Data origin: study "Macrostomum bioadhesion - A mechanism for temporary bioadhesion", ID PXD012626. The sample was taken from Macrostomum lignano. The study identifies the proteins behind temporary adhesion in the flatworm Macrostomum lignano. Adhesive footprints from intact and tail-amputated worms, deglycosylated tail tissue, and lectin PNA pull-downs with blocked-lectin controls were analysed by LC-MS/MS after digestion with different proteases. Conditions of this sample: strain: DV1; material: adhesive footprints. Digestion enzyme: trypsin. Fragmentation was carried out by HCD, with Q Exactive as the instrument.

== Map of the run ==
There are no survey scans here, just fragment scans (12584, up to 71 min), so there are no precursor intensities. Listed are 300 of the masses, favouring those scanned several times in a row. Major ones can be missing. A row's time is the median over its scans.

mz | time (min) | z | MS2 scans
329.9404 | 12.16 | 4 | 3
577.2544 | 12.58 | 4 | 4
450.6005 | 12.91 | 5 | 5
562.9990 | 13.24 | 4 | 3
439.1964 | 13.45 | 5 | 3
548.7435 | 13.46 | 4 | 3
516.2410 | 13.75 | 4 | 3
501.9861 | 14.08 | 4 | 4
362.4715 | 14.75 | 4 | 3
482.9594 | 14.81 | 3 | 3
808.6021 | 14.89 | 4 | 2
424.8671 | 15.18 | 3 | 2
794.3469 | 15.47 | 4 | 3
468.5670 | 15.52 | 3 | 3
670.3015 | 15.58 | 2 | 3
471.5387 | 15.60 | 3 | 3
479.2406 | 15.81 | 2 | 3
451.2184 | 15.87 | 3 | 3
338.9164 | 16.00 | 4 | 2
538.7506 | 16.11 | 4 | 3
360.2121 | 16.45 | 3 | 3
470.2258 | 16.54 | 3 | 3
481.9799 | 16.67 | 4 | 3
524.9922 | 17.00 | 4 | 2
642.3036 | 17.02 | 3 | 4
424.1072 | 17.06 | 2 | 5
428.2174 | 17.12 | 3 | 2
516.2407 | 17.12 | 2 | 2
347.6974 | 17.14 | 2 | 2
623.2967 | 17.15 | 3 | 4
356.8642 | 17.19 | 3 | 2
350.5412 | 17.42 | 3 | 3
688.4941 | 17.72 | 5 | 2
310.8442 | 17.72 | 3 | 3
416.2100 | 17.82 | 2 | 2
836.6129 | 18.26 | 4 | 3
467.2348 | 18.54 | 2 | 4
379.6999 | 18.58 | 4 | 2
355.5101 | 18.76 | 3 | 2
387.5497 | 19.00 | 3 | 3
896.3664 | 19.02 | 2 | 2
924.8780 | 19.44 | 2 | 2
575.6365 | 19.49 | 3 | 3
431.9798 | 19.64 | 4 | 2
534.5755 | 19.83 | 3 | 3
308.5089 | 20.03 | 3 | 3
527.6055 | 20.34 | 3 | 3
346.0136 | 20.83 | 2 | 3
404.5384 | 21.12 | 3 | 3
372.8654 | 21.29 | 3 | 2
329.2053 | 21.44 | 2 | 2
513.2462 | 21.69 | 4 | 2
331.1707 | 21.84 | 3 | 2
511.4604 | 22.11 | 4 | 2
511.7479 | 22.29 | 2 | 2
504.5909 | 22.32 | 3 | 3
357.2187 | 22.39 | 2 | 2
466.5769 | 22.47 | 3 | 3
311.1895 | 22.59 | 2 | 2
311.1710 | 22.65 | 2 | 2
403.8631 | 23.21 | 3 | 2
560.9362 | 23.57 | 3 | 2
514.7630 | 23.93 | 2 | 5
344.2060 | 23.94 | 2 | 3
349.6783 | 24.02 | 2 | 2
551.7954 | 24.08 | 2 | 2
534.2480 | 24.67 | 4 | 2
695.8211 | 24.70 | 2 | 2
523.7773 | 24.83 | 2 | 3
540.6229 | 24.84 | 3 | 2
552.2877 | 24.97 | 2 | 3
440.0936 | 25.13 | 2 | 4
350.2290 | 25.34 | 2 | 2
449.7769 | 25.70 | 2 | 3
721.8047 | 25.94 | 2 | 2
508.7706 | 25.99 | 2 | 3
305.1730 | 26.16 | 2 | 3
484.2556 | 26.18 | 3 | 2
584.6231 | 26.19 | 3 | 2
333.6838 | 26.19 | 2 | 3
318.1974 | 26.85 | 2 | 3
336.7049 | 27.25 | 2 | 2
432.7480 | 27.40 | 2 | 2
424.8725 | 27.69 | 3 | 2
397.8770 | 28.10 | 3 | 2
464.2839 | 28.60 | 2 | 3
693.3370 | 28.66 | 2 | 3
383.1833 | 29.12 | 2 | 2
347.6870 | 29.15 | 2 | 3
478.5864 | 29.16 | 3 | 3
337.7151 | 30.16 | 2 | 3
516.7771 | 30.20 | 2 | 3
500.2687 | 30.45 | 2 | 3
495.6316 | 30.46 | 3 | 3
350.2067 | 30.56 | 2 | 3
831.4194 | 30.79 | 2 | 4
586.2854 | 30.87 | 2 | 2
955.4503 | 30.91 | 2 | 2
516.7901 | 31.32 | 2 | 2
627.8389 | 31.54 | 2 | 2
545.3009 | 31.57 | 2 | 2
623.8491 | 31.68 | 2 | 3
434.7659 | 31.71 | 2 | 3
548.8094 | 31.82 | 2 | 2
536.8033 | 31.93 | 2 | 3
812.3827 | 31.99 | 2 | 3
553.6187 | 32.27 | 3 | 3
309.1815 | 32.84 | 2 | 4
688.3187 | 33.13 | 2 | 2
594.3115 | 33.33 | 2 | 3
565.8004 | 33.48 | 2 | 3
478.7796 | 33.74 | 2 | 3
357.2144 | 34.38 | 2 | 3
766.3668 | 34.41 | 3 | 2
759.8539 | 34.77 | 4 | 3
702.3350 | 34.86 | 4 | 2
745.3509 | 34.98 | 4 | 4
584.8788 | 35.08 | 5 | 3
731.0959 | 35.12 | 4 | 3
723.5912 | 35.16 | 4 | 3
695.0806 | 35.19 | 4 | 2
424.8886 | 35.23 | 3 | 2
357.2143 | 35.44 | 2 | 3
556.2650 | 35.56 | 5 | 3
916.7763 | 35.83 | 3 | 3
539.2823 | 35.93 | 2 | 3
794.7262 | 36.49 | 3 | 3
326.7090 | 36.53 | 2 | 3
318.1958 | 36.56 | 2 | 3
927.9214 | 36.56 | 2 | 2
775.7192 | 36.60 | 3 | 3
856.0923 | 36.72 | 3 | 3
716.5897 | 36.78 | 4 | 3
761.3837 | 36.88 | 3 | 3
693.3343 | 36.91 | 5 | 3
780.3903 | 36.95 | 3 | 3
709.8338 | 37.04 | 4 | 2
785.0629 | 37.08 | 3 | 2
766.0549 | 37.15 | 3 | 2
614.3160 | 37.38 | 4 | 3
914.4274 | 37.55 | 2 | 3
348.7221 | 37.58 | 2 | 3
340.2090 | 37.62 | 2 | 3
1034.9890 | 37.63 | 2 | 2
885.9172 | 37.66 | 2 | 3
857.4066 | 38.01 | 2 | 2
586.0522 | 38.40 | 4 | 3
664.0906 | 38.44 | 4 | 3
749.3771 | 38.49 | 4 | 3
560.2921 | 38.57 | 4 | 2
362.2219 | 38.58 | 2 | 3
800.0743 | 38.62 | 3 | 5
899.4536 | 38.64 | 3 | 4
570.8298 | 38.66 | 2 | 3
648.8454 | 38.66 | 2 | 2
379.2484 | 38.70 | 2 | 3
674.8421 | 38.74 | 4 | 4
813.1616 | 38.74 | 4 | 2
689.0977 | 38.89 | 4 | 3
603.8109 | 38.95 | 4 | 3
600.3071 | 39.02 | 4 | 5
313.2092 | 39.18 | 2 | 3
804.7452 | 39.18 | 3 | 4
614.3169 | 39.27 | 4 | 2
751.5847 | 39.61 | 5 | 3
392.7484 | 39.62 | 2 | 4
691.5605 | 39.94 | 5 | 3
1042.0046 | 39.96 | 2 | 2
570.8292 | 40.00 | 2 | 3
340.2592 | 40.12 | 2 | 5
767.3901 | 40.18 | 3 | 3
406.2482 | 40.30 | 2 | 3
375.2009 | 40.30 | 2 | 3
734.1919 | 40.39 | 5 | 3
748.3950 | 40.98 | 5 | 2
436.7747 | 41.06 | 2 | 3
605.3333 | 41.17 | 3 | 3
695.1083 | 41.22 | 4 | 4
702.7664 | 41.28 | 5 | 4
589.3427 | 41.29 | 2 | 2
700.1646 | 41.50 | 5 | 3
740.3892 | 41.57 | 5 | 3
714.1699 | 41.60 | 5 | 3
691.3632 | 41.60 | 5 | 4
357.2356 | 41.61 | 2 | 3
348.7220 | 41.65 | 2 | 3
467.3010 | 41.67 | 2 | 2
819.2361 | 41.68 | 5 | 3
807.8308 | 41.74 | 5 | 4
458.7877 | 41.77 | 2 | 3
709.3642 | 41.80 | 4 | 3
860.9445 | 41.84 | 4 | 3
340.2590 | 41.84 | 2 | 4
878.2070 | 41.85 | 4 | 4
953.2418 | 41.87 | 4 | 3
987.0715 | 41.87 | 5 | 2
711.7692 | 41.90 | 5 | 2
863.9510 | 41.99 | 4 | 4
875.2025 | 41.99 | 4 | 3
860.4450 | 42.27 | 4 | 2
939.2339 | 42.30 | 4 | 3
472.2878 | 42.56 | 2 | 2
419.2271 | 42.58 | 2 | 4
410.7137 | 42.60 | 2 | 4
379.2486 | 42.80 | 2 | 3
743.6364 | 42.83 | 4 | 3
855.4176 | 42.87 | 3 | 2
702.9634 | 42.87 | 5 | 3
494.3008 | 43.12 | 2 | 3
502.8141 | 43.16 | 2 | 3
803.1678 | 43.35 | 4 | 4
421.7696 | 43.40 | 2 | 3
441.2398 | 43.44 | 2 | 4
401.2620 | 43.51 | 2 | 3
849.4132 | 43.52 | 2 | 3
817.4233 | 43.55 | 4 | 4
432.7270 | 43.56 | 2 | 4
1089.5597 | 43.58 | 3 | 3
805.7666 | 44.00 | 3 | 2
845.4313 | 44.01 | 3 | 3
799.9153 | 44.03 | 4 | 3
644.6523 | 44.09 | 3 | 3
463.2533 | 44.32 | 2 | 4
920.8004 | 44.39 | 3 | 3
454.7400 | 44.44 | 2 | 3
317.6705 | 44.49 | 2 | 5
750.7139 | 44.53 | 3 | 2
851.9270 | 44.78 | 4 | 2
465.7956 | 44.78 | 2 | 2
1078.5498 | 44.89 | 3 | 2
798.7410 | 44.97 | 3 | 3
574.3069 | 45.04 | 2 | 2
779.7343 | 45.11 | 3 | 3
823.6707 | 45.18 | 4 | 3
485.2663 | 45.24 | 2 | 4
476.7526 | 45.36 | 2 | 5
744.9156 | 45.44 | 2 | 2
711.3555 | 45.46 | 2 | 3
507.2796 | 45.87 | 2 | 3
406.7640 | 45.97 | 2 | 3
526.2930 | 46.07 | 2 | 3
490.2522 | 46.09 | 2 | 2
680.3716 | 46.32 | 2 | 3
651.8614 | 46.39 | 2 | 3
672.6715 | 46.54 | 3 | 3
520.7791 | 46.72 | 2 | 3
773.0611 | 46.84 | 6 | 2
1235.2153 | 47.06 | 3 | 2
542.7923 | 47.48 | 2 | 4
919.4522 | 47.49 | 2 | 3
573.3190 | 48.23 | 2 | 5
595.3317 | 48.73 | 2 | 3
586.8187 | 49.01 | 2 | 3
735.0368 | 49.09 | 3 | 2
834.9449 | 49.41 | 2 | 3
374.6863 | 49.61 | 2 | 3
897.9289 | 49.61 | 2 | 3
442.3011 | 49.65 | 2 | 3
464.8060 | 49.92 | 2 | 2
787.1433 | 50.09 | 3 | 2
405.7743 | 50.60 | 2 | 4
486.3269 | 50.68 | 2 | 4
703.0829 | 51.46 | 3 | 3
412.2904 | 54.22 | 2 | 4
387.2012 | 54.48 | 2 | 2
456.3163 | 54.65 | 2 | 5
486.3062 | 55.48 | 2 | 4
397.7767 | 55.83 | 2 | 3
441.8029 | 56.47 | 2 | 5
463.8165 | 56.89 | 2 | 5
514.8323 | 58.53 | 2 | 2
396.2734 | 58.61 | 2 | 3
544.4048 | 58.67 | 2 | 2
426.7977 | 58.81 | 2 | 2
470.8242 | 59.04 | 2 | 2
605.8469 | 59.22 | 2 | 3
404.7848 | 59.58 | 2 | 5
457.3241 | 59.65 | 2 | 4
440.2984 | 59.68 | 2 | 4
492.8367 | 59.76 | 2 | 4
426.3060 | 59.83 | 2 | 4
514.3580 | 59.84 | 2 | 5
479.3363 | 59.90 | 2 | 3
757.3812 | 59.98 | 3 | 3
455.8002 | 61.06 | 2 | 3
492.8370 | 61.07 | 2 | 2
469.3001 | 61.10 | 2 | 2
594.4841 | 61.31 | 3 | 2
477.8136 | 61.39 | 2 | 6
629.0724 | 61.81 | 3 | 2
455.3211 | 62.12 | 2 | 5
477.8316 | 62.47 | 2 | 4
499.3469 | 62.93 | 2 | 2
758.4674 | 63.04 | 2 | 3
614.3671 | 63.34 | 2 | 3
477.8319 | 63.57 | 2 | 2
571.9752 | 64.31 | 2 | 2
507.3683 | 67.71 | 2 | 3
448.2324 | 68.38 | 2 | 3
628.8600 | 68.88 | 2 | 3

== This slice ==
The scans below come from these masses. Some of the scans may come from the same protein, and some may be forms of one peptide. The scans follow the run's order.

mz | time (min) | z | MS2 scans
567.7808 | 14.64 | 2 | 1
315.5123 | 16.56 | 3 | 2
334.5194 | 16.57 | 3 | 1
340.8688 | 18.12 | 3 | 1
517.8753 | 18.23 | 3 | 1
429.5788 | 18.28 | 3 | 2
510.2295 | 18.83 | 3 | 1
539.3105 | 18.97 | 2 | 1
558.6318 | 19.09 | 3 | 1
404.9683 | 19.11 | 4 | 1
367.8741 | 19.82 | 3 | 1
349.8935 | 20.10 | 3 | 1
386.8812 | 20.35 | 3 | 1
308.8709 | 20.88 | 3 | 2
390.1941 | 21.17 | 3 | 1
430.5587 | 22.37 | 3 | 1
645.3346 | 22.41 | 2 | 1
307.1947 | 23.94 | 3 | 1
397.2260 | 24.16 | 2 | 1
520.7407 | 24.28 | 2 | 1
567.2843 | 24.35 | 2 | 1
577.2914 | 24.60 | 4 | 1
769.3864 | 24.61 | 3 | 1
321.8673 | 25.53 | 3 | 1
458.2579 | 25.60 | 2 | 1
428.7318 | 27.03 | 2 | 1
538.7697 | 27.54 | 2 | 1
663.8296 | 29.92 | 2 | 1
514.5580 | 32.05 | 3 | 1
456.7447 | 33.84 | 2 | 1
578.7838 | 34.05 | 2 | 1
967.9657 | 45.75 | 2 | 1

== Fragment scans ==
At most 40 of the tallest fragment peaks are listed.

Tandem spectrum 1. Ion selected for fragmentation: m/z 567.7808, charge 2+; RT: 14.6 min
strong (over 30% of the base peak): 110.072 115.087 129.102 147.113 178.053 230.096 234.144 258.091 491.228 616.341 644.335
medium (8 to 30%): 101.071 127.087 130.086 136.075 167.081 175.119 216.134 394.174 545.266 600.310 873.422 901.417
Match: [Carbamidomethyl]-RTETVPC[Carbamidomethyl]SK
Reliability: possible, 60%
Alternatives: RTE[Carbamidomethyl]TVPC[Carbamidomethyl]SK - unlikely, 5%
The peaks do not settle the modification site.
Protein: VWFA domain-containing protein (A0A1I8G8D6), if the peptide is right
Annotation (best match): y1-H2O+ = 129.102, b5+ = 644.335, y4+ = 491.228, a5+ = 616.341, y2+ = 234.144, internal PC[Carbamidomethyl] = 258.091, y1+ = 147.113, internal PC[Carbamidomethyl]-CO = 230.096, b4+ = 545.266, y1-NH3+ = 130.086, b7+ = 901.417, a7+ = 873.422, y2-H2O+ = 216.134, y3+ = 394.174

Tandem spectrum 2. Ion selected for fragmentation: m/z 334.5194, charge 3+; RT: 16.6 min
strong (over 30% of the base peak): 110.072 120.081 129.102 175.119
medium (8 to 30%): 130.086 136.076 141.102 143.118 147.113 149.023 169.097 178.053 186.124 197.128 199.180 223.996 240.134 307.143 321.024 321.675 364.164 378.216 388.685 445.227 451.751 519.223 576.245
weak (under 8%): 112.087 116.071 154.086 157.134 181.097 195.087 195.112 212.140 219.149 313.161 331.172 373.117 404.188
Match: [Carbamidomethyl]-ILAKPDC[Carbamidomethyl]K
Reliability: unlikely, 35%
Protein: a variant or close relative of VWFA domain-containing protein (A0A1I8G8D6), if the peptide is right
Annotation: y1-H2O+ = 129.102, a1+ = 143.118, y2+ = 307.143, y4+ = 519.223, y1+ = 147.113, y1-NH3+ = 130.086

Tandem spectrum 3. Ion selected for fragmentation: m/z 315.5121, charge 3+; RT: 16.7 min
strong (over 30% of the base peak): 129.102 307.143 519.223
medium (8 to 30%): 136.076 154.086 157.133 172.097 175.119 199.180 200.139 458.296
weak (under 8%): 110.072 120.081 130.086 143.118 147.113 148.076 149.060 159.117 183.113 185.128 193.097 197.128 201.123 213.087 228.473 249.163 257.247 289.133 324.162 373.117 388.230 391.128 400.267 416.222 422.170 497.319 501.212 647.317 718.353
Match: ILAKPDC[Carbamidomethyl]K
Reliability: confident, 99%
Protein: a variant or close relative of VWFA domain-containing protein (A0A1I8G8D6)
Annotation: y1-H2O+ = 129.102, y4+ = 519.223, y2+ = 307.143, a2+ = 199.180, internal PDC[Carbamidomethyl] = 373.117, y5+ = 647.317, y3+ = 422.170, y1+ = 147.113, y6+ = 718.353, y4-H2O+ = 501.212, y2-H2O+ = 289.133, y5++ = 324.162, y7++ = 416.222, y1-NH3+ = 130.086

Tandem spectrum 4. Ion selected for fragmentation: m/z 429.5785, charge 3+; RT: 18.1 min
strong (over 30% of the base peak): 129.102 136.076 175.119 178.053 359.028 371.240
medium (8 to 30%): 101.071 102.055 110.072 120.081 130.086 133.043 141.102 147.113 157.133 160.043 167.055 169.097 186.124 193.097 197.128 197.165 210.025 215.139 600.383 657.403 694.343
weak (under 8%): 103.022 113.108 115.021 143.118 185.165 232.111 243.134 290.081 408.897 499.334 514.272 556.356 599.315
Match: KIEC[Carbamidomethyl]VTK[Carbamidomethyl]PVR
Reliability: unlikely, 25%
Protein: VWFA domain-containing protein (A0A1I8G8D6), if the peptide is right
Annotation: y3+ = 371.240, y1+ = 175.119, y3++ = 186.124, y5+ = 657.403, immonium C(cam) = 133.043, immonium E = 102.055, y4+ = 556.356, y8-H2O++ = 514.272

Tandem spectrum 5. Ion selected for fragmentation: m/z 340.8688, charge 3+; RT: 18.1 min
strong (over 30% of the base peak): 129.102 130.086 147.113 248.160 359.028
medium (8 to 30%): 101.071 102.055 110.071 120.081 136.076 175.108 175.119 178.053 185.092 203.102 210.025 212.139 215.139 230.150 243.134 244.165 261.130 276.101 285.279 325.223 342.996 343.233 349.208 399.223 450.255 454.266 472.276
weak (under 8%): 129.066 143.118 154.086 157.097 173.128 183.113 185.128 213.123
Match: TKIEVTTTK
Reliability: confident, 99%
Protein: VWFA domain-containing protein (A0A1I8G8D6)
Annotation: y1-H2O+ = 129.102, y1+ = 147.113, y1-NH3+ = 130.086, y2+ = 248.160, y4+ = 450.255, b2+ = 230.150, y3+ = 349.208, b4+ = 472.276, immonium E = 102.055, b3+ = 343.233, y3++ = 175.108, b2-H2O+ = 212.139, b4-H2O+ = 454.266, b3-H2O+ = 325.223, b2-NH3+ = 213.123

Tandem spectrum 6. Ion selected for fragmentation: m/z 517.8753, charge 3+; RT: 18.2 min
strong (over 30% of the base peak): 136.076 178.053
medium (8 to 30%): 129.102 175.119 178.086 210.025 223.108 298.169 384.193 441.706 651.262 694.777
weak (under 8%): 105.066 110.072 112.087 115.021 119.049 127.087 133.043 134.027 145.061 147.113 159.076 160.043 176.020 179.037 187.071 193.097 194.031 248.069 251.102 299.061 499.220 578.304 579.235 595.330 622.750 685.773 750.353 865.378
Match: YSGSC[Carbamidomethyl]DDGDTYRR
Reliability: confident, 99%
Protein: VWFA domain-containing protein (A0A1I8G8D6)
Annotation: immonium Y = 136.076, y6++ = 384.193, a2+ = 223.108, y12++ = 694.777, y1+ = 175.119, y7++ = 441.706, y11++ = 651.262, y4++ = 298.169, immonium C(cam) = 133.043, internal SG = 145.061, b2+ = 251.102, immonium R-NH3 = 112.087, y10++ = 622.750, y9++ = 579.235, y4+ = 595.330, y8++ = 499.220, y12-H2O++ = 685.773, y6-NH3+ = 750.353, y7-NH3+ = 865.378, internal SC[Carbamidomethyl] = 248.069, y4-NH3+ = 578.304

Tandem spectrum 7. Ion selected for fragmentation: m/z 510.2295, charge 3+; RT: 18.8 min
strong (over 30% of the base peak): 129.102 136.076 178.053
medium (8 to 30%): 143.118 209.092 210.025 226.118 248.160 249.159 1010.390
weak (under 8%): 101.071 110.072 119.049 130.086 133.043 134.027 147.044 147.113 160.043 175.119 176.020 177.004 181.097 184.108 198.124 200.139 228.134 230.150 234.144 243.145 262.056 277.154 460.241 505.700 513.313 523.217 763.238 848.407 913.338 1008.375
Match: YLNKPTC[Carbamidomethyl]EC[Carbamidomethyl]DTK
Reliability: confident, 99%
Protein: VWFA domain-containing protein (A0A1I8G8D6)
Annotation: immonium Y = 136.076, y1-H2O+ = 129.102, a2+ = 249.159, y8+ = 1010.390, y2+ = 248.160, y1+ = 147.113, internal NK = 243.145, y1-NH3+ = 130.086, internal LN-CO = 200.139, internal PTC[Carbamidomethyl]EC[Carbamidomethyl]D = 763.238, y4+ = 523.217, y2-H2O+ = 230.150, internal LN = 228.134, b2+ = 277.154, immonium C(cam) = 133.043, y8++ = 505.700, y7+ = 913.338

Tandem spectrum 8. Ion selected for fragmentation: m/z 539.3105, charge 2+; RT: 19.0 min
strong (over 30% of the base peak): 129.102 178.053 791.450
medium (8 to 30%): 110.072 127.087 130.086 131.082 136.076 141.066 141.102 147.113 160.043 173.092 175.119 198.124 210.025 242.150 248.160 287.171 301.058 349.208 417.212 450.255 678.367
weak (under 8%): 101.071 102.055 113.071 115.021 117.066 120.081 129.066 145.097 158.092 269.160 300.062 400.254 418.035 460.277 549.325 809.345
Against scan 5, this peptide measures about 57.02 Da heavier. Shared peaks include that scan's y1+, y2+, y3+ and y4+. Moved by the same mass: scan 5's b2+ to 287.171, b3+ to 400.254.
Match: [Carbamidomethyl]-TKIEVTTTK
Reliability: probable, 85%
Protein: VWFA domain-containing protein (A0A1I8G8D6)
Annotation: y1-H2O+ = 129.102, y7+ = 791.450, a1+ = 131.082, y6+ = 678.367, y1+ = 147.113, y1-NH3+ = 130.086, b2+ = 287.171, y2+ = 248.160, y4+ = 450.255, y3+ = 349.208, immonium E = 102.055, y5+ = 549.325, b2-H2O+ = 269.160, b3+ = 400.254, y8++ = 460.277

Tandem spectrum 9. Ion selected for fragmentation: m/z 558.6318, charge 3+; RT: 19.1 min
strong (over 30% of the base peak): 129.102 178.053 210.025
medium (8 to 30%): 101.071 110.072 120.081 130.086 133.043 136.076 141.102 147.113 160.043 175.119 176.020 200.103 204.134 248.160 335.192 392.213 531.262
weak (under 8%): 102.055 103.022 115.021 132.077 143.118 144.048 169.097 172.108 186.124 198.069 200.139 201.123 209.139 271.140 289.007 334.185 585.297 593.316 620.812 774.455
Match: [Carbamidomethyl]-KNRPNIC[Carbamidomethyl]TQAVSTK
Reliability: possible, 60%
Alternatives: K[Carbamidomethyl]NRPNIC[Carbamidomethyl]TQAVSTK - unlikely, 25%
The peaks do not settle the modification site.
Protein: VWFA domain-containing protein (A0A1I8G8D6)
Annotation (best match): y1-H2O+ = 129.102, y1+ = 147.113, immonium Q = 101.071, y1-NH3+ = 130.086, y3+ = 335.192, immonium C(cam) = 133.043, y2+ = 248.160, b9++ = 585.297, b1+ = 186.124, b10++ = 620.812, b5++ = 334.185

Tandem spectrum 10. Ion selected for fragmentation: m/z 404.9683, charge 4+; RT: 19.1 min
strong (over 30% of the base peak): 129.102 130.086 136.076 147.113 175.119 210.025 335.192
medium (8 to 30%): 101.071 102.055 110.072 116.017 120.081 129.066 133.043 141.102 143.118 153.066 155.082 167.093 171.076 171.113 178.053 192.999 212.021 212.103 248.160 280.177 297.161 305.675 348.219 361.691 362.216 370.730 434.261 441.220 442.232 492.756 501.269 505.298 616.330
Match: KNRPNIC[Carbamidomethyl]TQAVSTK
Reliability: confident, 99%
Protein: VWFA domain-containing protein (A0A1I8G8D6)
Annotation: y1-H2O+ = 129.102, y1+ = 147.113, y3+ = 335.192, y1-NH3+ = 130.086, immonium Q = 101.071, y2+ = 248.160, y4+ = 434.261, y5+ = 505.298, immonium C(cam) = 133.043, b6++ = 362.216, b7++ = 442.232, b8++ = 492.756, b5-NH3++ = 297.161, b5++ = 305.675, y6-NH3+ = 616.330

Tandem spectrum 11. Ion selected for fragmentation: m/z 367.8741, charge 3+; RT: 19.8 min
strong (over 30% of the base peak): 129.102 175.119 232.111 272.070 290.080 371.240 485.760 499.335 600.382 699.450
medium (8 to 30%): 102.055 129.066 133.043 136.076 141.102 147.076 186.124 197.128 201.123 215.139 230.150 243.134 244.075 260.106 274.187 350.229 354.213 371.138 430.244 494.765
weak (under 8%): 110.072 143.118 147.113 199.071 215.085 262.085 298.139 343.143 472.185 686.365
Match: IEC[Carbamidomethyl]VTKPVR
Reliability: confident, 99%
Protein: VWFA domain-containing protein (A0A1I8G8D6)
Annotation: y3+ = 371.240, y5+ = 600.382, internal C[Carbamidomethyl]V-CO = 232.111, y1+ = 175.119, y6+ = 699.450, internal EC[Carbamidomethyl]-H2O = 272.070, y8-H2O++ = 485.760, internal EC[Carbamidomethyl] = 290.080, y4+ = 499.335, y7++ = 430.244, a2+ = 215.139, internal TK = 230.150, y8++ = 494.765, immonium E = 102.055, immonium C(cam) = 133.043, y3-NH3+ = 354.213, y3++ = 186.124, internal C[Carbamidomethyl]V = 260.106, y6++ = 350.229, internal VT = 201.123, y2+ = 274.187, b2+ = 243.134, internal PV = 197.128, internal EC[Carbamidomethyl]-CO = 262.085

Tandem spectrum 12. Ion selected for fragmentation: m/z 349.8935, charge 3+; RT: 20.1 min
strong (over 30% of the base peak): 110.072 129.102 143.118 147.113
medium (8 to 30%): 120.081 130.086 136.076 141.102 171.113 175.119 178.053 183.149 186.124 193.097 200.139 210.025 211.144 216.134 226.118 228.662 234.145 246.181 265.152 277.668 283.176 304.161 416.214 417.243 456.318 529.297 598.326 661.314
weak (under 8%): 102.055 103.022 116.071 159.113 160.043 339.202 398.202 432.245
Match: KNIVHPLVK
Reliability: probable, 90%
Protein: VWFA domain-containing protein (A0A1I8G8D6)
Annotation: y1-H2O+ = 129.102, immonium H = 110.072, y1+ = 147.113, y1-NH3+ = 130.086, y2+ = 246.181, y4+ = 456.318, y4++ = 228.662, b2-NH3+ = 226.118, b3-NH3+ = 339.202

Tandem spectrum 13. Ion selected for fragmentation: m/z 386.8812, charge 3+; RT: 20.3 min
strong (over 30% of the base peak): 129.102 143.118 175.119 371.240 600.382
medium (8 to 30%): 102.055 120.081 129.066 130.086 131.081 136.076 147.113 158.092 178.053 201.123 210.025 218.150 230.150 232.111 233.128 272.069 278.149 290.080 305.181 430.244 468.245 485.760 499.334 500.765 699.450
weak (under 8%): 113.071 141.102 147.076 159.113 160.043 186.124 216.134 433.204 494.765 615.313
Against scan 11, this peptide measures about 57.02 Da heavier. The peaks in common include that scan's y1+, y3+, y3++, y4+, y5+, y6+, y7++ and y8++.
Match: [Carbamidomethyl]-IEC[Carbamidomethyl]VTKPVR
Reliability: probable, 90%
Protein: VWFA domain-containing protein (A0A1I8G8D6)
Annotation: a1+ = 143.118, y3+ = 371.240, y1+ = 175.119, y5+ = 600.382, y7++ = 430.244, y8-H2O++ = 485.760, y6+ = 699.450, internal EC[Carbamidomethyl] = 290.080, internal EC[Carbamidomethyl]-H2O = 272.069, y4+ = 499.334, y1-NH3+ = 158.092, internal VT = 201.123, internal TK = 230.150, immonium E = 102.055, y8++ = 494.765, y3++ = 186.124

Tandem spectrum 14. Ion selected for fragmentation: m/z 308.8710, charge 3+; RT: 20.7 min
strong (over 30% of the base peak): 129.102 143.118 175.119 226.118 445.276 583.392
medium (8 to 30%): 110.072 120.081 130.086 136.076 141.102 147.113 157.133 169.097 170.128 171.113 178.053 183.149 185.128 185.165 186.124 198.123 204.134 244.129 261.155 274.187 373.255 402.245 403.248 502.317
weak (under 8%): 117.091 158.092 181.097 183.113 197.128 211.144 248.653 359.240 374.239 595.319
Match: [Carbamidomethyl]-VGKPLVVR
Reliability: possible, 55%
Alternatives: VGK[Carbamidomethyl]PLVVR - unlikely, 10%
The peaks do not settle the modification site.
Protein: a variant or close relative of VWFA domain-containing protein (A0A1I8G8D6), if the peptide is right
Annotation (best match): y1+ = 175.119, y5+ = 583.392, a1+ = 129.102, y2+ = 274.187, y3+ = 373.255, a2+ = 186.124, y1-NH3+ = 158.092

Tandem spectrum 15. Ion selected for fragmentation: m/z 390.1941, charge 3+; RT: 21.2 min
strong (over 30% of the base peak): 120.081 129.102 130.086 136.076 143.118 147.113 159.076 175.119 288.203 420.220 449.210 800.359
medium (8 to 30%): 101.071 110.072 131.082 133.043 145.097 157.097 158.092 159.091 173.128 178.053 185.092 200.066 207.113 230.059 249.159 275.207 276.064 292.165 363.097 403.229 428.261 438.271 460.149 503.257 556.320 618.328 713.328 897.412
Match: TGLPSC[Carbamidomethyl]DYKK
Reliability: confident, 99%
Protein: VWFA domain-containing protein (A0A1I8G8D6)
Annotation: y1-H2O+ = 129.102, immonium Y = 136.076, y7++ = 449.210, b2+ = 159.076, y6+ = 800.359, y1+ = 147.113, y1-NH3+ = 130.086, immonium C(cam) = 133.043, a2+ = 131.082, internal PSC[Carbamidomethyl]D = 460.149, internal SC[Carbamidomethyl]D = 363.097, y7+ = 897.412, y3+ = 438.271, y5+ = 713.328, y2+ = 275.207

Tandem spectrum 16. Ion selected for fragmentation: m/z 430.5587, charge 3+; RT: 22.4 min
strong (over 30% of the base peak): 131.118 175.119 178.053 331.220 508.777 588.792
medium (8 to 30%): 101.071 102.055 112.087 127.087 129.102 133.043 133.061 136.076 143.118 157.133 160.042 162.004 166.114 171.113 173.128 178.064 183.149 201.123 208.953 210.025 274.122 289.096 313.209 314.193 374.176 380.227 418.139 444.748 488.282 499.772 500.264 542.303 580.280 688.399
Match: IC[Carbamidomethyl]QETVIDRR
Reliability: confident, 99%
Protein: VWFA domain-containing protein (A0A1I8G8D6)
Annotation: y9++ = 588.792, y1+ = 175.119, y2+ = 331.220, y8++ = 508.777, y8-NH3++ = 500.264, immonium C(cam) = 133.043, y2++ = 166.114, y6++ = 380.227, internal C[Carbamidomethyl]Q = 289.096, immonium Q = 101.071, internal TV-CO = 173.128, immonium R-NH3 = 112.087, internal TV = 201.123, y8-H2O++ = 499.772, y2-H2O+ = 313.209, y7++ = 444.748, y9-NH3++ = 580.280, y4-NH3+ = 542.303, y2-NH3+ = 314.193, immonium E = 102.055, b2+ = 274.122, internal C[Carbamidomethyl]QE = 418.139

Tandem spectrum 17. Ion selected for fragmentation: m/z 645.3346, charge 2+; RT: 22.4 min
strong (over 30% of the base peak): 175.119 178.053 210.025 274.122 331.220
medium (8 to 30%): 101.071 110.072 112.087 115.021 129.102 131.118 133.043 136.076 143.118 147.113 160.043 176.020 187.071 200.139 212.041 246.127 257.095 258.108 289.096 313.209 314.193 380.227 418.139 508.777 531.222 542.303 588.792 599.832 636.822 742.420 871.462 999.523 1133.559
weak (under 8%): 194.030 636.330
The same neutral mass as scan 16, in a different charge state and at about the same time. The peaks in common include that scan's b2+, y1+, y2+, y6++, y8++ and y9++.
Match: IC[Carbamidomethyl]QETVIDRR
Reliability: confident, 99%
Protein: VWFA domain-containing protein (A0A1I8G8D6)
Annotation: y2+ = 331.220, y1+ = 175.119, b2+ = 274.122, y9++ = 588.792, immonium Q = 101.071, y2-H2O+ = 313.209, y2-NH3+ = 314.193, immonium R-NH3 = 112.087, internal C[Carbamidomethyl]Q = 289.096, immonium C(cam) = 133.043, y6-NH3+ = 742.420, y6++ = 380.227, y8-NH3+ = 999.523, prec-NH3++ = 636.822, a2+ = 246.127, y7-NH3+ = 871.462, y4-NH3+ = 542.303, internal C[Carbamidomethyl]QE = 418.139, y8++ = 508.777, internal QE = 258.108, b4+ = 531.222, prec-H2O++ = 636.330

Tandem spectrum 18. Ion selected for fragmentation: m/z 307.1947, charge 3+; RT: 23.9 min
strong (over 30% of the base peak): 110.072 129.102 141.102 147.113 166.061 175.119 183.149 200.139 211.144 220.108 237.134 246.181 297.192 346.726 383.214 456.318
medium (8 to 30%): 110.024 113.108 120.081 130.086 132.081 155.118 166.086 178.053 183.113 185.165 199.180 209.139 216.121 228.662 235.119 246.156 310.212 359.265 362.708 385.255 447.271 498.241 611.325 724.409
Relative to scan 12, the neutral mass is about 128.10 Da lighter. Recurring here: that scan's y1+, y2+, y4+ and y4++.
Match: NIVHPLVK
Reliability: confident, 99%
Protein: VWFA domain-containing protein (A0A1I8G8D6)
Annotation: y4+ = 456.318, immonium H = 110.072, y5++ = 297.192, a2+ = 200.139, y1+ = 147.113, y1-H2O+ = 129.102, y6++ = 346.726, y2+ = 246.181, y1-NH3+ = 130.086, y4++ = 228.662, internal PLV = 310.212, y3+ = 359.265, internal IVHP = 447.271

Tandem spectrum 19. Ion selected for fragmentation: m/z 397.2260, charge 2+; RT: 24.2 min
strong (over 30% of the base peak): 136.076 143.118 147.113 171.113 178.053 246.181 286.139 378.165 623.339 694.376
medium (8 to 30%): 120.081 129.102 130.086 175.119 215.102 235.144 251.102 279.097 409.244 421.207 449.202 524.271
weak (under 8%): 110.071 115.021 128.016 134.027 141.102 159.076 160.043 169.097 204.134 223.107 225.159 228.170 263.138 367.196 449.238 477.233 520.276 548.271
Match: VAVDYVK
Reliability: confident, 99%
Protein: a variant or close relative of VWFA domain-containing protein (A0A1I8G8D6)
Annotation: a2+ = 143.118, immonium Y = 136.076, b2+ = 171.113, y6+ = 694.376, internal VDY = 378.165, y5+ = 623.339, y1+ = 147.113, y2+ = 246.181, internal AVD = 286.139, y3+ = 409.244, y4+ = 524.271, y1-H2O+ = 129.102, internal AVDY = 449.202, internal DY = 279.097, y1-NH3+ = 130.086, internal DY-CO = 251.102, internal YV-CO = 235.144, internal VD = 215.102, y2-H2O+ = 228.170, internal YV = 263.138, a5+ = 520.276, b5+ = 548.271, internal VDYV = 477.233, b4-H2O+ = 367.196

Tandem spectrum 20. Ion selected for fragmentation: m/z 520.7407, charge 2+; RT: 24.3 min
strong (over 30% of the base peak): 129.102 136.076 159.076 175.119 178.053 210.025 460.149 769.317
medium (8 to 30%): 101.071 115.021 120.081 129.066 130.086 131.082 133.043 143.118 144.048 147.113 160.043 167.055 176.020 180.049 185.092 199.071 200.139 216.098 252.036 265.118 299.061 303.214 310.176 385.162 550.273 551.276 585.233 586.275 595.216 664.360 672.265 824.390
Relative to scan 15, this peptide measures about 128.09 Da lighter. Shared peaks include scan 15's b2+ and y1+. Moved by the same mass, divided by the ion's charge: scan 15's y3+ to 310.176 (y2+ here), y5+ to 585.233 (y4+ here), y6+ to 672.265 (y5+ here), y7+ to 769.317 (y6+ here), y7++ to 385.162 (y6++ here).
Match: TGLPSC[Carbamidomethyl]DYK
Reliability: confident, 99%
Protein: VWFA domain-containing protein (A0A1I8G8D6)
Annotation: y6+ = 769.317, y1-H2O+ = 129.102, immonium Y = 136.076, b2+ = 159.076, internal PSC[Carbamidomethyl]D = 460.149, y2+ = 310.176, immonium C(cam) = 133.043, y5+ = 672.265, y6++ = 385.162, y1+ = 147.113, y1-NH3+ = 130.086, a2+ = 131.082, y4+ = 585.233

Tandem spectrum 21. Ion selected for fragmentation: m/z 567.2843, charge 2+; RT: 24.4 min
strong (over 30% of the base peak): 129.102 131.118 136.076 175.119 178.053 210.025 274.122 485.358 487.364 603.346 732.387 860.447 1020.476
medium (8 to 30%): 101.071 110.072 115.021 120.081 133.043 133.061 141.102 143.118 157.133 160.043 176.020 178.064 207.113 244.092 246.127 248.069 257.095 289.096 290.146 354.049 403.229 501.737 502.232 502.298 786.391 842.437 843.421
Match: IC[Carbamidomethyl]QETVIDR
Reliability: confident, 99%
Protein: VWFA domain-containing protein (A0A1I8G8D6)
Annotation: y7+ = 860.447, y1+ = 175.119, y6+ = 732.387, b2+ = 274.122, y5+ = 603.346, y8+ = 1020.476, immonium C(cam) = 133.043, y7-NH3+ = 843.421, y3+ = 403.229, y4+ = 502.298, immonium Q = 101.071, a2+ = 246.127, internal C[Carbamidomethyl]Q = 289.096, y2+ = 290.146, y8-H2O++ = 501.737, y8-NH3++ = 502.232, y7-H2O+ = 842.437

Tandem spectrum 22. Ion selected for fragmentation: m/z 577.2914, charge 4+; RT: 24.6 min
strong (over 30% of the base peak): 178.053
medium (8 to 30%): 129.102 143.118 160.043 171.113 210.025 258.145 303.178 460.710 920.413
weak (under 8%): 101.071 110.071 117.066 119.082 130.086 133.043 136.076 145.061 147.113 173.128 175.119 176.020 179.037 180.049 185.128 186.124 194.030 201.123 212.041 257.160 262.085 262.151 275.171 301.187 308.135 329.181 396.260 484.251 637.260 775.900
Match: SGLAVTC[Carbamidomethyl]SSKPIGKPSVSC[Carbamidomethyl]DQK
Reliability: probable, 90%
Protein: VWFA domain-containing protein (A0A1I8G8D6)
Annotation: y1-H2O+ = 129.102, b3+ = 258.145, y8+ = 920.413, y8++ = 460.710, b2+ = 145.061, y2+ = 275.171, a4+ = 301.187, y1+ = 147.113, y2-H2O+ = 257.160, immonium Q = 101.071, immonium C(cam) = 133.043, a2+ = 117.066, y1-NH3+ = 130.086, b4+ = 329.181, y5+ = 637.260

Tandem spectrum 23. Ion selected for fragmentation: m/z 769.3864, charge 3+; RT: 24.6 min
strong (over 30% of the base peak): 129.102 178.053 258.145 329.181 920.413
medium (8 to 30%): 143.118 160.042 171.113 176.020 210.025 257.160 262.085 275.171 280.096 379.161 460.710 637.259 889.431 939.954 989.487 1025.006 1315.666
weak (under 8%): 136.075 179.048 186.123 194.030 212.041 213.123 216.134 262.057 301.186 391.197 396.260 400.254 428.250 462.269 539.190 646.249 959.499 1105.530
The same neutral mass as scan 22, in a different charge state and at about the same time. Recurring here: that scan's b3+, b4+, y2+, y5+, y8+ and y8++.
Match: SGLAVTC[Carbamidomethyl]SSKPIGKPSVSC[Carbamidomethyl]DQK
Reliability: probable, 90%
Protein: VWFA domain-containing protein (A0A1I8G8D6)
Annotation: b3+ = 258.145, b4+ = 329.181, y8+ = 920.413, y1-H2O+ = 129.102, y12+ = 1315.666, y17++ = 939.954, y2+ = 275.171, y18++ = 989.487, internal GL-CO = 143.118, internal TC[Carbamidomethyl] = 262.085, y5+ = 637.259, y8++ = 460.710, y2-H2O+ = 257.160, y19++ = 1025.006, y16++ = 889.431, internal GL = 171.113, internal GK = 186.123, a4+ = 301.186, a5+ = 400.254, internal PSVSC[Carbamidomethyl]D = 646.249, b5+ = 428.250, y10+ = 1105.530, internal SK = 216.134, internal KPIG = 396.260

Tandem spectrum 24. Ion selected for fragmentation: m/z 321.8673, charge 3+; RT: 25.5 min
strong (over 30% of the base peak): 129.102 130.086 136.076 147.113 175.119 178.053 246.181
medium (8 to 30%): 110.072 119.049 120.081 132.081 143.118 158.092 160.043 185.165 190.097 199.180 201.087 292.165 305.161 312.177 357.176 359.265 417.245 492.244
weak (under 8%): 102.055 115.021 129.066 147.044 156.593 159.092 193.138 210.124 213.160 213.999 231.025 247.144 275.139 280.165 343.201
Match: YKAEILVK
Reliability: confident, 99%
Protein: a variant or close relative of VWFA domain-containing protein (A0A1I8G8D6)
Annotation: y1-H2O+ = 129.102, y1+ = 147.113, immonium Y = 136.076, y1-NH3+ = 130.086, y2+ = 246.181, y3+ = 359.265, b2+ = 292.165, b4+ = 492.244, immonium E = 102.055, b2-NH3+ = 275.139

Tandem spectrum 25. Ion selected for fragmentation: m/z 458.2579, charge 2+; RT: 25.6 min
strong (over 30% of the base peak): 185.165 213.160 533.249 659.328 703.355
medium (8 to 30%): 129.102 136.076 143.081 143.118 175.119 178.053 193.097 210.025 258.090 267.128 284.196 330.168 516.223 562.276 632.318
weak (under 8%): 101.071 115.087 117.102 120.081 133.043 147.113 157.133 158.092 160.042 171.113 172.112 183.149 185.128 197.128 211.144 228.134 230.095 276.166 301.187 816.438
Match: VIAVPC[Carbamidomethyl]TR
Reliability: confident, 99%
Protein: VWFA domain-containing protein (A0A1I8G8D6)
Annotation: a2+ = 185.165, y6+ = 703.355, y4+ = 533.249, b2+ = 213.160, b3+ = 284.196, y1+ = 175.119, y4-NH3+ = 516.223, y5+ = 632.318, internal AV-CO = 143.118, internal PC[Carbamidomethyl] = 258.090, y4++ = 267.128, internal IA = 185.128, y7+ = 816.438, internal IA-CO = 157.133, internal VP = 197.128, immonium C(cam) = 133.043, internal PC[Carbamidomethyl]-CO = 230.095, y2+ = 276.166, internal AV = 171.113, y1-NH3+ = 158.092

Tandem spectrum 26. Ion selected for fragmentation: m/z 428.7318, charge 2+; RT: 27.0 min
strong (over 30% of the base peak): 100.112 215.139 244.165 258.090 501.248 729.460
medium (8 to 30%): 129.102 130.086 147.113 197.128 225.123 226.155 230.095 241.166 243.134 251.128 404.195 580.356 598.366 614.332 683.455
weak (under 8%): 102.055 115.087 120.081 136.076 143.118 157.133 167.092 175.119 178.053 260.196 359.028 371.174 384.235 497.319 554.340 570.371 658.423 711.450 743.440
Match: ELIPC[Carbamidomethyl]PK
Reliability: probable, 95%
Protein: a variant or close relative of VWFA domain-containing protein (A0A1I8G8D6)
Annotation: y2+ = 244.165, y4+ = 501.248, a2+ = 215.139, internal PC[Carbamidomethyl] = 258.090, y1+ = 147.113, y1-H2O+ = 129.102, y1-NH3+ = 130.086, b2+ = 243.134, internal PC[Carbamidomethyl]-CO = 230.095, y3+ = 404.195, y4++ = 251.128, y2-H2O+ = 226.155, y5+ = 614.332, b2-H2O+ = 225.123, a1+ = 102.055, internal IPC[Carbamidomethyl] = 371.174

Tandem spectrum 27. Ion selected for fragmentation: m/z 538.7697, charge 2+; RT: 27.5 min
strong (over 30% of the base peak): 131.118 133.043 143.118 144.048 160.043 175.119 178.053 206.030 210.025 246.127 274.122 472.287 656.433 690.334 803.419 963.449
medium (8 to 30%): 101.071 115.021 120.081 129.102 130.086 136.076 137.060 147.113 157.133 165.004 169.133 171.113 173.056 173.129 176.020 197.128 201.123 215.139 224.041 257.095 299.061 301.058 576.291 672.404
Match: IC[Carbamidomethyl]INQC[Carbamidomethyl]IR
Reliability: probable, 95%
Protein: VWFA domain-containing protein (A0A1I8G8D6)
Annotation: y6+ = 803.419, y5+ = 690.334, a2+ = 246.127, b2+ = 274.122, y7+ = 963.449, immonium C(cam) = 133.043, y1+ = 175.119, immonium Q = 101.071, y4+ = 576.291

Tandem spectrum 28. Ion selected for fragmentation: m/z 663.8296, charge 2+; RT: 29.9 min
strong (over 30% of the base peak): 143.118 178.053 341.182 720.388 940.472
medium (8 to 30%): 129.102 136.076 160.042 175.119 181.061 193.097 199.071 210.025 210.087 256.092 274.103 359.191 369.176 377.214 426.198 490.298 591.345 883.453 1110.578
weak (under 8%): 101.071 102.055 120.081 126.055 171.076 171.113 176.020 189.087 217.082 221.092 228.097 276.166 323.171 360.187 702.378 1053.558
Match: ESGIGYETITTR
Reliability: confident, 99%
Protein: VWFA domain-containing protein (A0A1I8G8D6)
Annotation: y8+ = 940.472, internal GI-CO = 143.118, y6+ = 720.388, y5+ = 591.345, b3+ = 274.103, y7+ = 883.453, b3-H2O+ = 256.092, immonium Y = 136.076, y1+ = 175.119, y3+ = 377.214, b5-H2O+ = 426.198, internal GY-CO = 193.097, b2-H2O+ = 199.071, b4-H2O+ = 369.176, y10+ = 1110.578, y4+ = 490.298, a2+ = 189.087, a1+ = 102.055, internal GY = 221.092, b2+ = 217.082, y2+ = 276.166, internal GI = 171.113, y9+ = 1053.558, y3-NH3+ = 360.187, y6-H2O+ = 702.378

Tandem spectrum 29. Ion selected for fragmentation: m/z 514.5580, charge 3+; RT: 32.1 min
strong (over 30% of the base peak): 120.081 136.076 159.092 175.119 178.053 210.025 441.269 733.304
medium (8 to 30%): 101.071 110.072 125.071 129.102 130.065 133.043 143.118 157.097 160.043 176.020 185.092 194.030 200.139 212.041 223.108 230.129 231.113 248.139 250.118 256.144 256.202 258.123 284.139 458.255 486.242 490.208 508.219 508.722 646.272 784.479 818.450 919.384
Match: QFYSPWSC[Carbamidomethyl]SSHR
Reliability: confident, 99%
Protein: VWFA domain-containing protein (A0A1I8G8D6)
Annotation: immonium Y = 136.076, y6+ = 733.304, immonium W = 159.092, immonium F = 120.081, y1+ = 175.119, y5+ = 646.272, y8++ = 508.722, b4-H2O+ = 508.219, y4+ = 486.242, y7+ = 919.384, internal PW-CO = 256.144, internal PW = 284.139, b2-H2O+ = 258.123, a1+ = 101.071, immonium H = 110.072, immonium C(cam) = 133.043, internal SP-CO = 157.097, a2+ = 248.139, internal SP = 185.092

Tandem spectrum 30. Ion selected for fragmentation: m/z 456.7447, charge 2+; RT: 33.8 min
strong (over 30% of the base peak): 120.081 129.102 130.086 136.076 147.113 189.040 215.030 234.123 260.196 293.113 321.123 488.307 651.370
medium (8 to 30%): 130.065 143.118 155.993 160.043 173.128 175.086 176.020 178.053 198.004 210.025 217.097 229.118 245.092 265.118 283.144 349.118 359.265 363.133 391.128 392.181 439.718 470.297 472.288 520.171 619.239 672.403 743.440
Match: NFYEVLK
Reliability: confident, 99%
Protein: VWFA domain-containing protein (A0A1I8G8D6)
Annotation: immonium F = 120.081, a2+ = 234.123, y1+ = 147.113, y1-H2O+ = 129.102, y2+ = 260.196, immonium Y = 136.076, internal YE = 293.113, y1-NH3+ = 130.086, y5+ = 651.370, y4+ = 488.307, internal YEV = 392.181, y3+ = 359.265, y4-H2O+ = 470.297, b2-NH3+ = 245.092, internal EV = 229.118, internal YE-CO = 265.118

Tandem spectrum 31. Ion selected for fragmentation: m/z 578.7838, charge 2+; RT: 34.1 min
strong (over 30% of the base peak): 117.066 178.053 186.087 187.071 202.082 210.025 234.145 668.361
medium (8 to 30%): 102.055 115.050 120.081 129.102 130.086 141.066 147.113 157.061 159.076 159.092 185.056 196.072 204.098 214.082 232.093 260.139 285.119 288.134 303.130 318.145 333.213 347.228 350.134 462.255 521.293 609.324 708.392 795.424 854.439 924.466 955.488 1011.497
Match: SNTWFSTVSK
Reliability: confident, 99%
Protein: VWFA domain-containing protein (A0A1I8G8D6)
Annotation: y6+ = 668.361, b2+ = 202.082, y2+ = 234.145, y1+ = 147.113, y1-H2O+ = 129.102, y5+ = 521.293, y7+ = 854.439, immonium W = 159.092, immonium F = 120.081, b2-NH3+ = 185.056, b3+ = 303.130, y1-NH3+ = 130.086, y8+ = 955.488, y3+ = 333.213, b3-H2O+ = 285.119

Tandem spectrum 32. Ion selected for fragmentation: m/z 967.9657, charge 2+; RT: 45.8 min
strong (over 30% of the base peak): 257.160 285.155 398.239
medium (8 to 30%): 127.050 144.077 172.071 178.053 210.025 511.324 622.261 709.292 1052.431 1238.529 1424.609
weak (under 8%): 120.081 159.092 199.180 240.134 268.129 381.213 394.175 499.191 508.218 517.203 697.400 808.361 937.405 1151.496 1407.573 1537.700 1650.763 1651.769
Match: [Carbamidomethyl]-NILIWSVDEVSNNC[Carbamidomethyl]SK
Reliability: probable, 85%
Protein: VWFA domain-containing protein (A0A1I8G8D6)
Annotation: b2+ = 285.155, a2+ = 257.160, b3+ = 398.239, y6+ = 709.292, y12+ = 1424.609, a1+ = 144.077, b4+ = 511.324, y11+ = 1238.529, y9+ = 1052.431, b1+ = 172.071, y5+ = 622.261, y8+ = 937.405, y10+ = 1151.496, b2-NH3+ = 268.129, immonium W = 159.092, y13+ = 1537.700, y7+ = 808.361, b3-NH3+ = 381.213, y3+ = 394.175, y14+ isotope = 1651.769, y4+ = 508.218, y14+ = 1650.763, b5+ = 697.400, y12-NH3+ = 1407.573

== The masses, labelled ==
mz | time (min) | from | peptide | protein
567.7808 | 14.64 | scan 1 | [Carbamidomethyl]-RTETVPC[Carbamidomethyl]SK (uncertain) | VWFA domain-containing protein (A0A1I8G8D6), if the peptide is right
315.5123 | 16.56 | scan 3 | ILAKPDC[Carbamidomethyl]K | a variant or close relative of VWFA domain-containing protein (A0A1I8G8D6)
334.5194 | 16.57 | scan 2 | [Carbamidomethyl]-ILAKPDC[Carbamidomethyl]K (only a guess) | a variant or close relative of VWFA domain-containing protein (A0A1I8G8D6), if the peptide is right
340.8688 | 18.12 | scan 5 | TKIEVTTTK | VWFA domain-containing protein (A0A1I8G8D6)
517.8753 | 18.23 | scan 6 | YSGSC[Carbamidomethyl]DDGDTYRR | VWFA domain-containing protein (A0A1I8G8D6)
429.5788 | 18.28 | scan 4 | KIEC[Carbamidomethyl]VTK[Carbamidomethyl]PVR (only a guess) | VWFA domain-containing protein (A0A1I8G8D6), if the peptide is right
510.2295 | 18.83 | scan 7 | YLNKPTC[Carbamidomethyl]EC[Carbamidomethyl]DTK | VWFA domain-containing protein (A0A1I8G8D6)
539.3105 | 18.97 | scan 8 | [Carbamidomethyl]-TKIEVTTTK | VWFA domain-containing protein (A0A1I8G8D6)
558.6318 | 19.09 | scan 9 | [Carbamidomethyl]-KNRPNIC[Carbamidomethyl]TQAVSTK (site uncertain) | VWFA domain-containing protein (A0A1I8G8D6)
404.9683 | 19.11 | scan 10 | KNRPNIC[Carbamidomethyl]TQAVSTK | VWFA domain-containing protein (A0A1I8G8D6)
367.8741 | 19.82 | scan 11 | IEC[Carbamidomethyl]VTKPVR | VWFA domain-containing protein (A0A1I8G8D6)
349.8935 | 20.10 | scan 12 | KNIVHPLVK | VWFA domain-containing protein (A0A1I8G8D6)
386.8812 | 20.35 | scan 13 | [Carbamidomethyl]-IEC[Carbamidomethyl]VTKPVR | VWFA domain-containing protein (A0A1I8G8D6)
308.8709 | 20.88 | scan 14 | [Carbamidomethyl]-VGKPLVVR (uncertain) | a variant or close relative of VWFA domain-containing protein (A0A1I8G8D6), if the peptide is right
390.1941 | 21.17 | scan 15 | TGLPSC[Carbamidomethyl]DYKK | VWFA domain-containing protein (A0A1I8G8D6)
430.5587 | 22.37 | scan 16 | IC[Carbamidomethyl]QETVIDRR | VWFA domain-containing protein (A0A1I8G8D6)
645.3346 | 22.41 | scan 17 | IC[Carbamidomethyl]QETVIDRR | VWFA domain-containing protein (A0A1I8G8D6)
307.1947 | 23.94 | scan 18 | NIVHPLVK | VWFA domain-containing protein (A0A1I8G8D6)
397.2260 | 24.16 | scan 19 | VAVDYVK | a variant or close relative of VWFA domain-containing protein (A0A1I8G8D6)
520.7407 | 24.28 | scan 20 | TGLPSC[Carbamidomethyl]DYK | VWFA domain-containing protein (A0A1I8G8D6)
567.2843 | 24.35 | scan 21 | IC[Carbamidomethyl]QETVIDR | VWFA domain-containing protein (A0A1I8G8D6)
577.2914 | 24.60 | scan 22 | SGLAVTC[Carbamidomethyl]SSKPIGKPSVSC[Carbamidomethyl]DQK | VWFA domain-containing protein (A0A1I8G8D6)
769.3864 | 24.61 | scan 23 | SGLAVTC[Carbamidomethyl]SSKPIGKPSVSC[Carbamidomethyl]DQK | VWFA domain-containing protein (A0A1I8G8D6)
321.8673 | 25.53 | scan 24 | YKAEILVK | a variant or close relative of VWFA domain-containing protein (A0A1I8G8D6)
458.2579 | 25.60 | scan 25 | VIAVPC[Carbamidomethyl]TR | VWFA domain-containing protein (A0A1I8G8D6)
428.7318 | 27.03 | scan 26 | ELIPC[Carbamidomethyl]PK | a variant or close relative of VWFA domain-containing protein (A0A1I8G8D6)
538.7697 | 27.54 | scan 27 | IC[Carbamidomethyl]INQC[Carbamidomethyl]IR | VWFA domain-containing protein (A0A1I8G8D6)
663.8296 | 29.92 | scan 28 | ESGIGYETITTR | VWFA domain-containing protein (A0A1I8G8D6)
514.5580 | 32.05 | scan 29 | QFYSPWSC[Carbamidomethyl]SSHR | VWFA domain-containing protein (A0A1I8G8D6)
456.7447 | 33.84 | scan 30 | NFYEVLK | VWFA domain-containing protein (A0A1I8G8D6)
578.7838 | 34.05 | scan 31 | SNTWFSTVSK | VWFA domain-containing protein (A0A1I8G8D6)
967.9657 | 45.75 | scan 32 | [Carbamidomethyl]-NILIWSVDEVSNNC[Carbamidomethyl]SK | VWFA domain-containing protein (A0A1I8G8D6)

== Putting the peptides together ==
- Scans 3, 5, 6, 7, 8, 9, 10, 11, 12, 13, 15, 16, 17, 18, 19, 20, 21, 22, 23, 24, 25, 26, 27, 28, 29, 30, 31 and 32: 23 peptides of VWFA domain-containing protein (A0A1I8G8D6) or of its close relatives. Scans 1, 2, 4 and 14 may belong here too.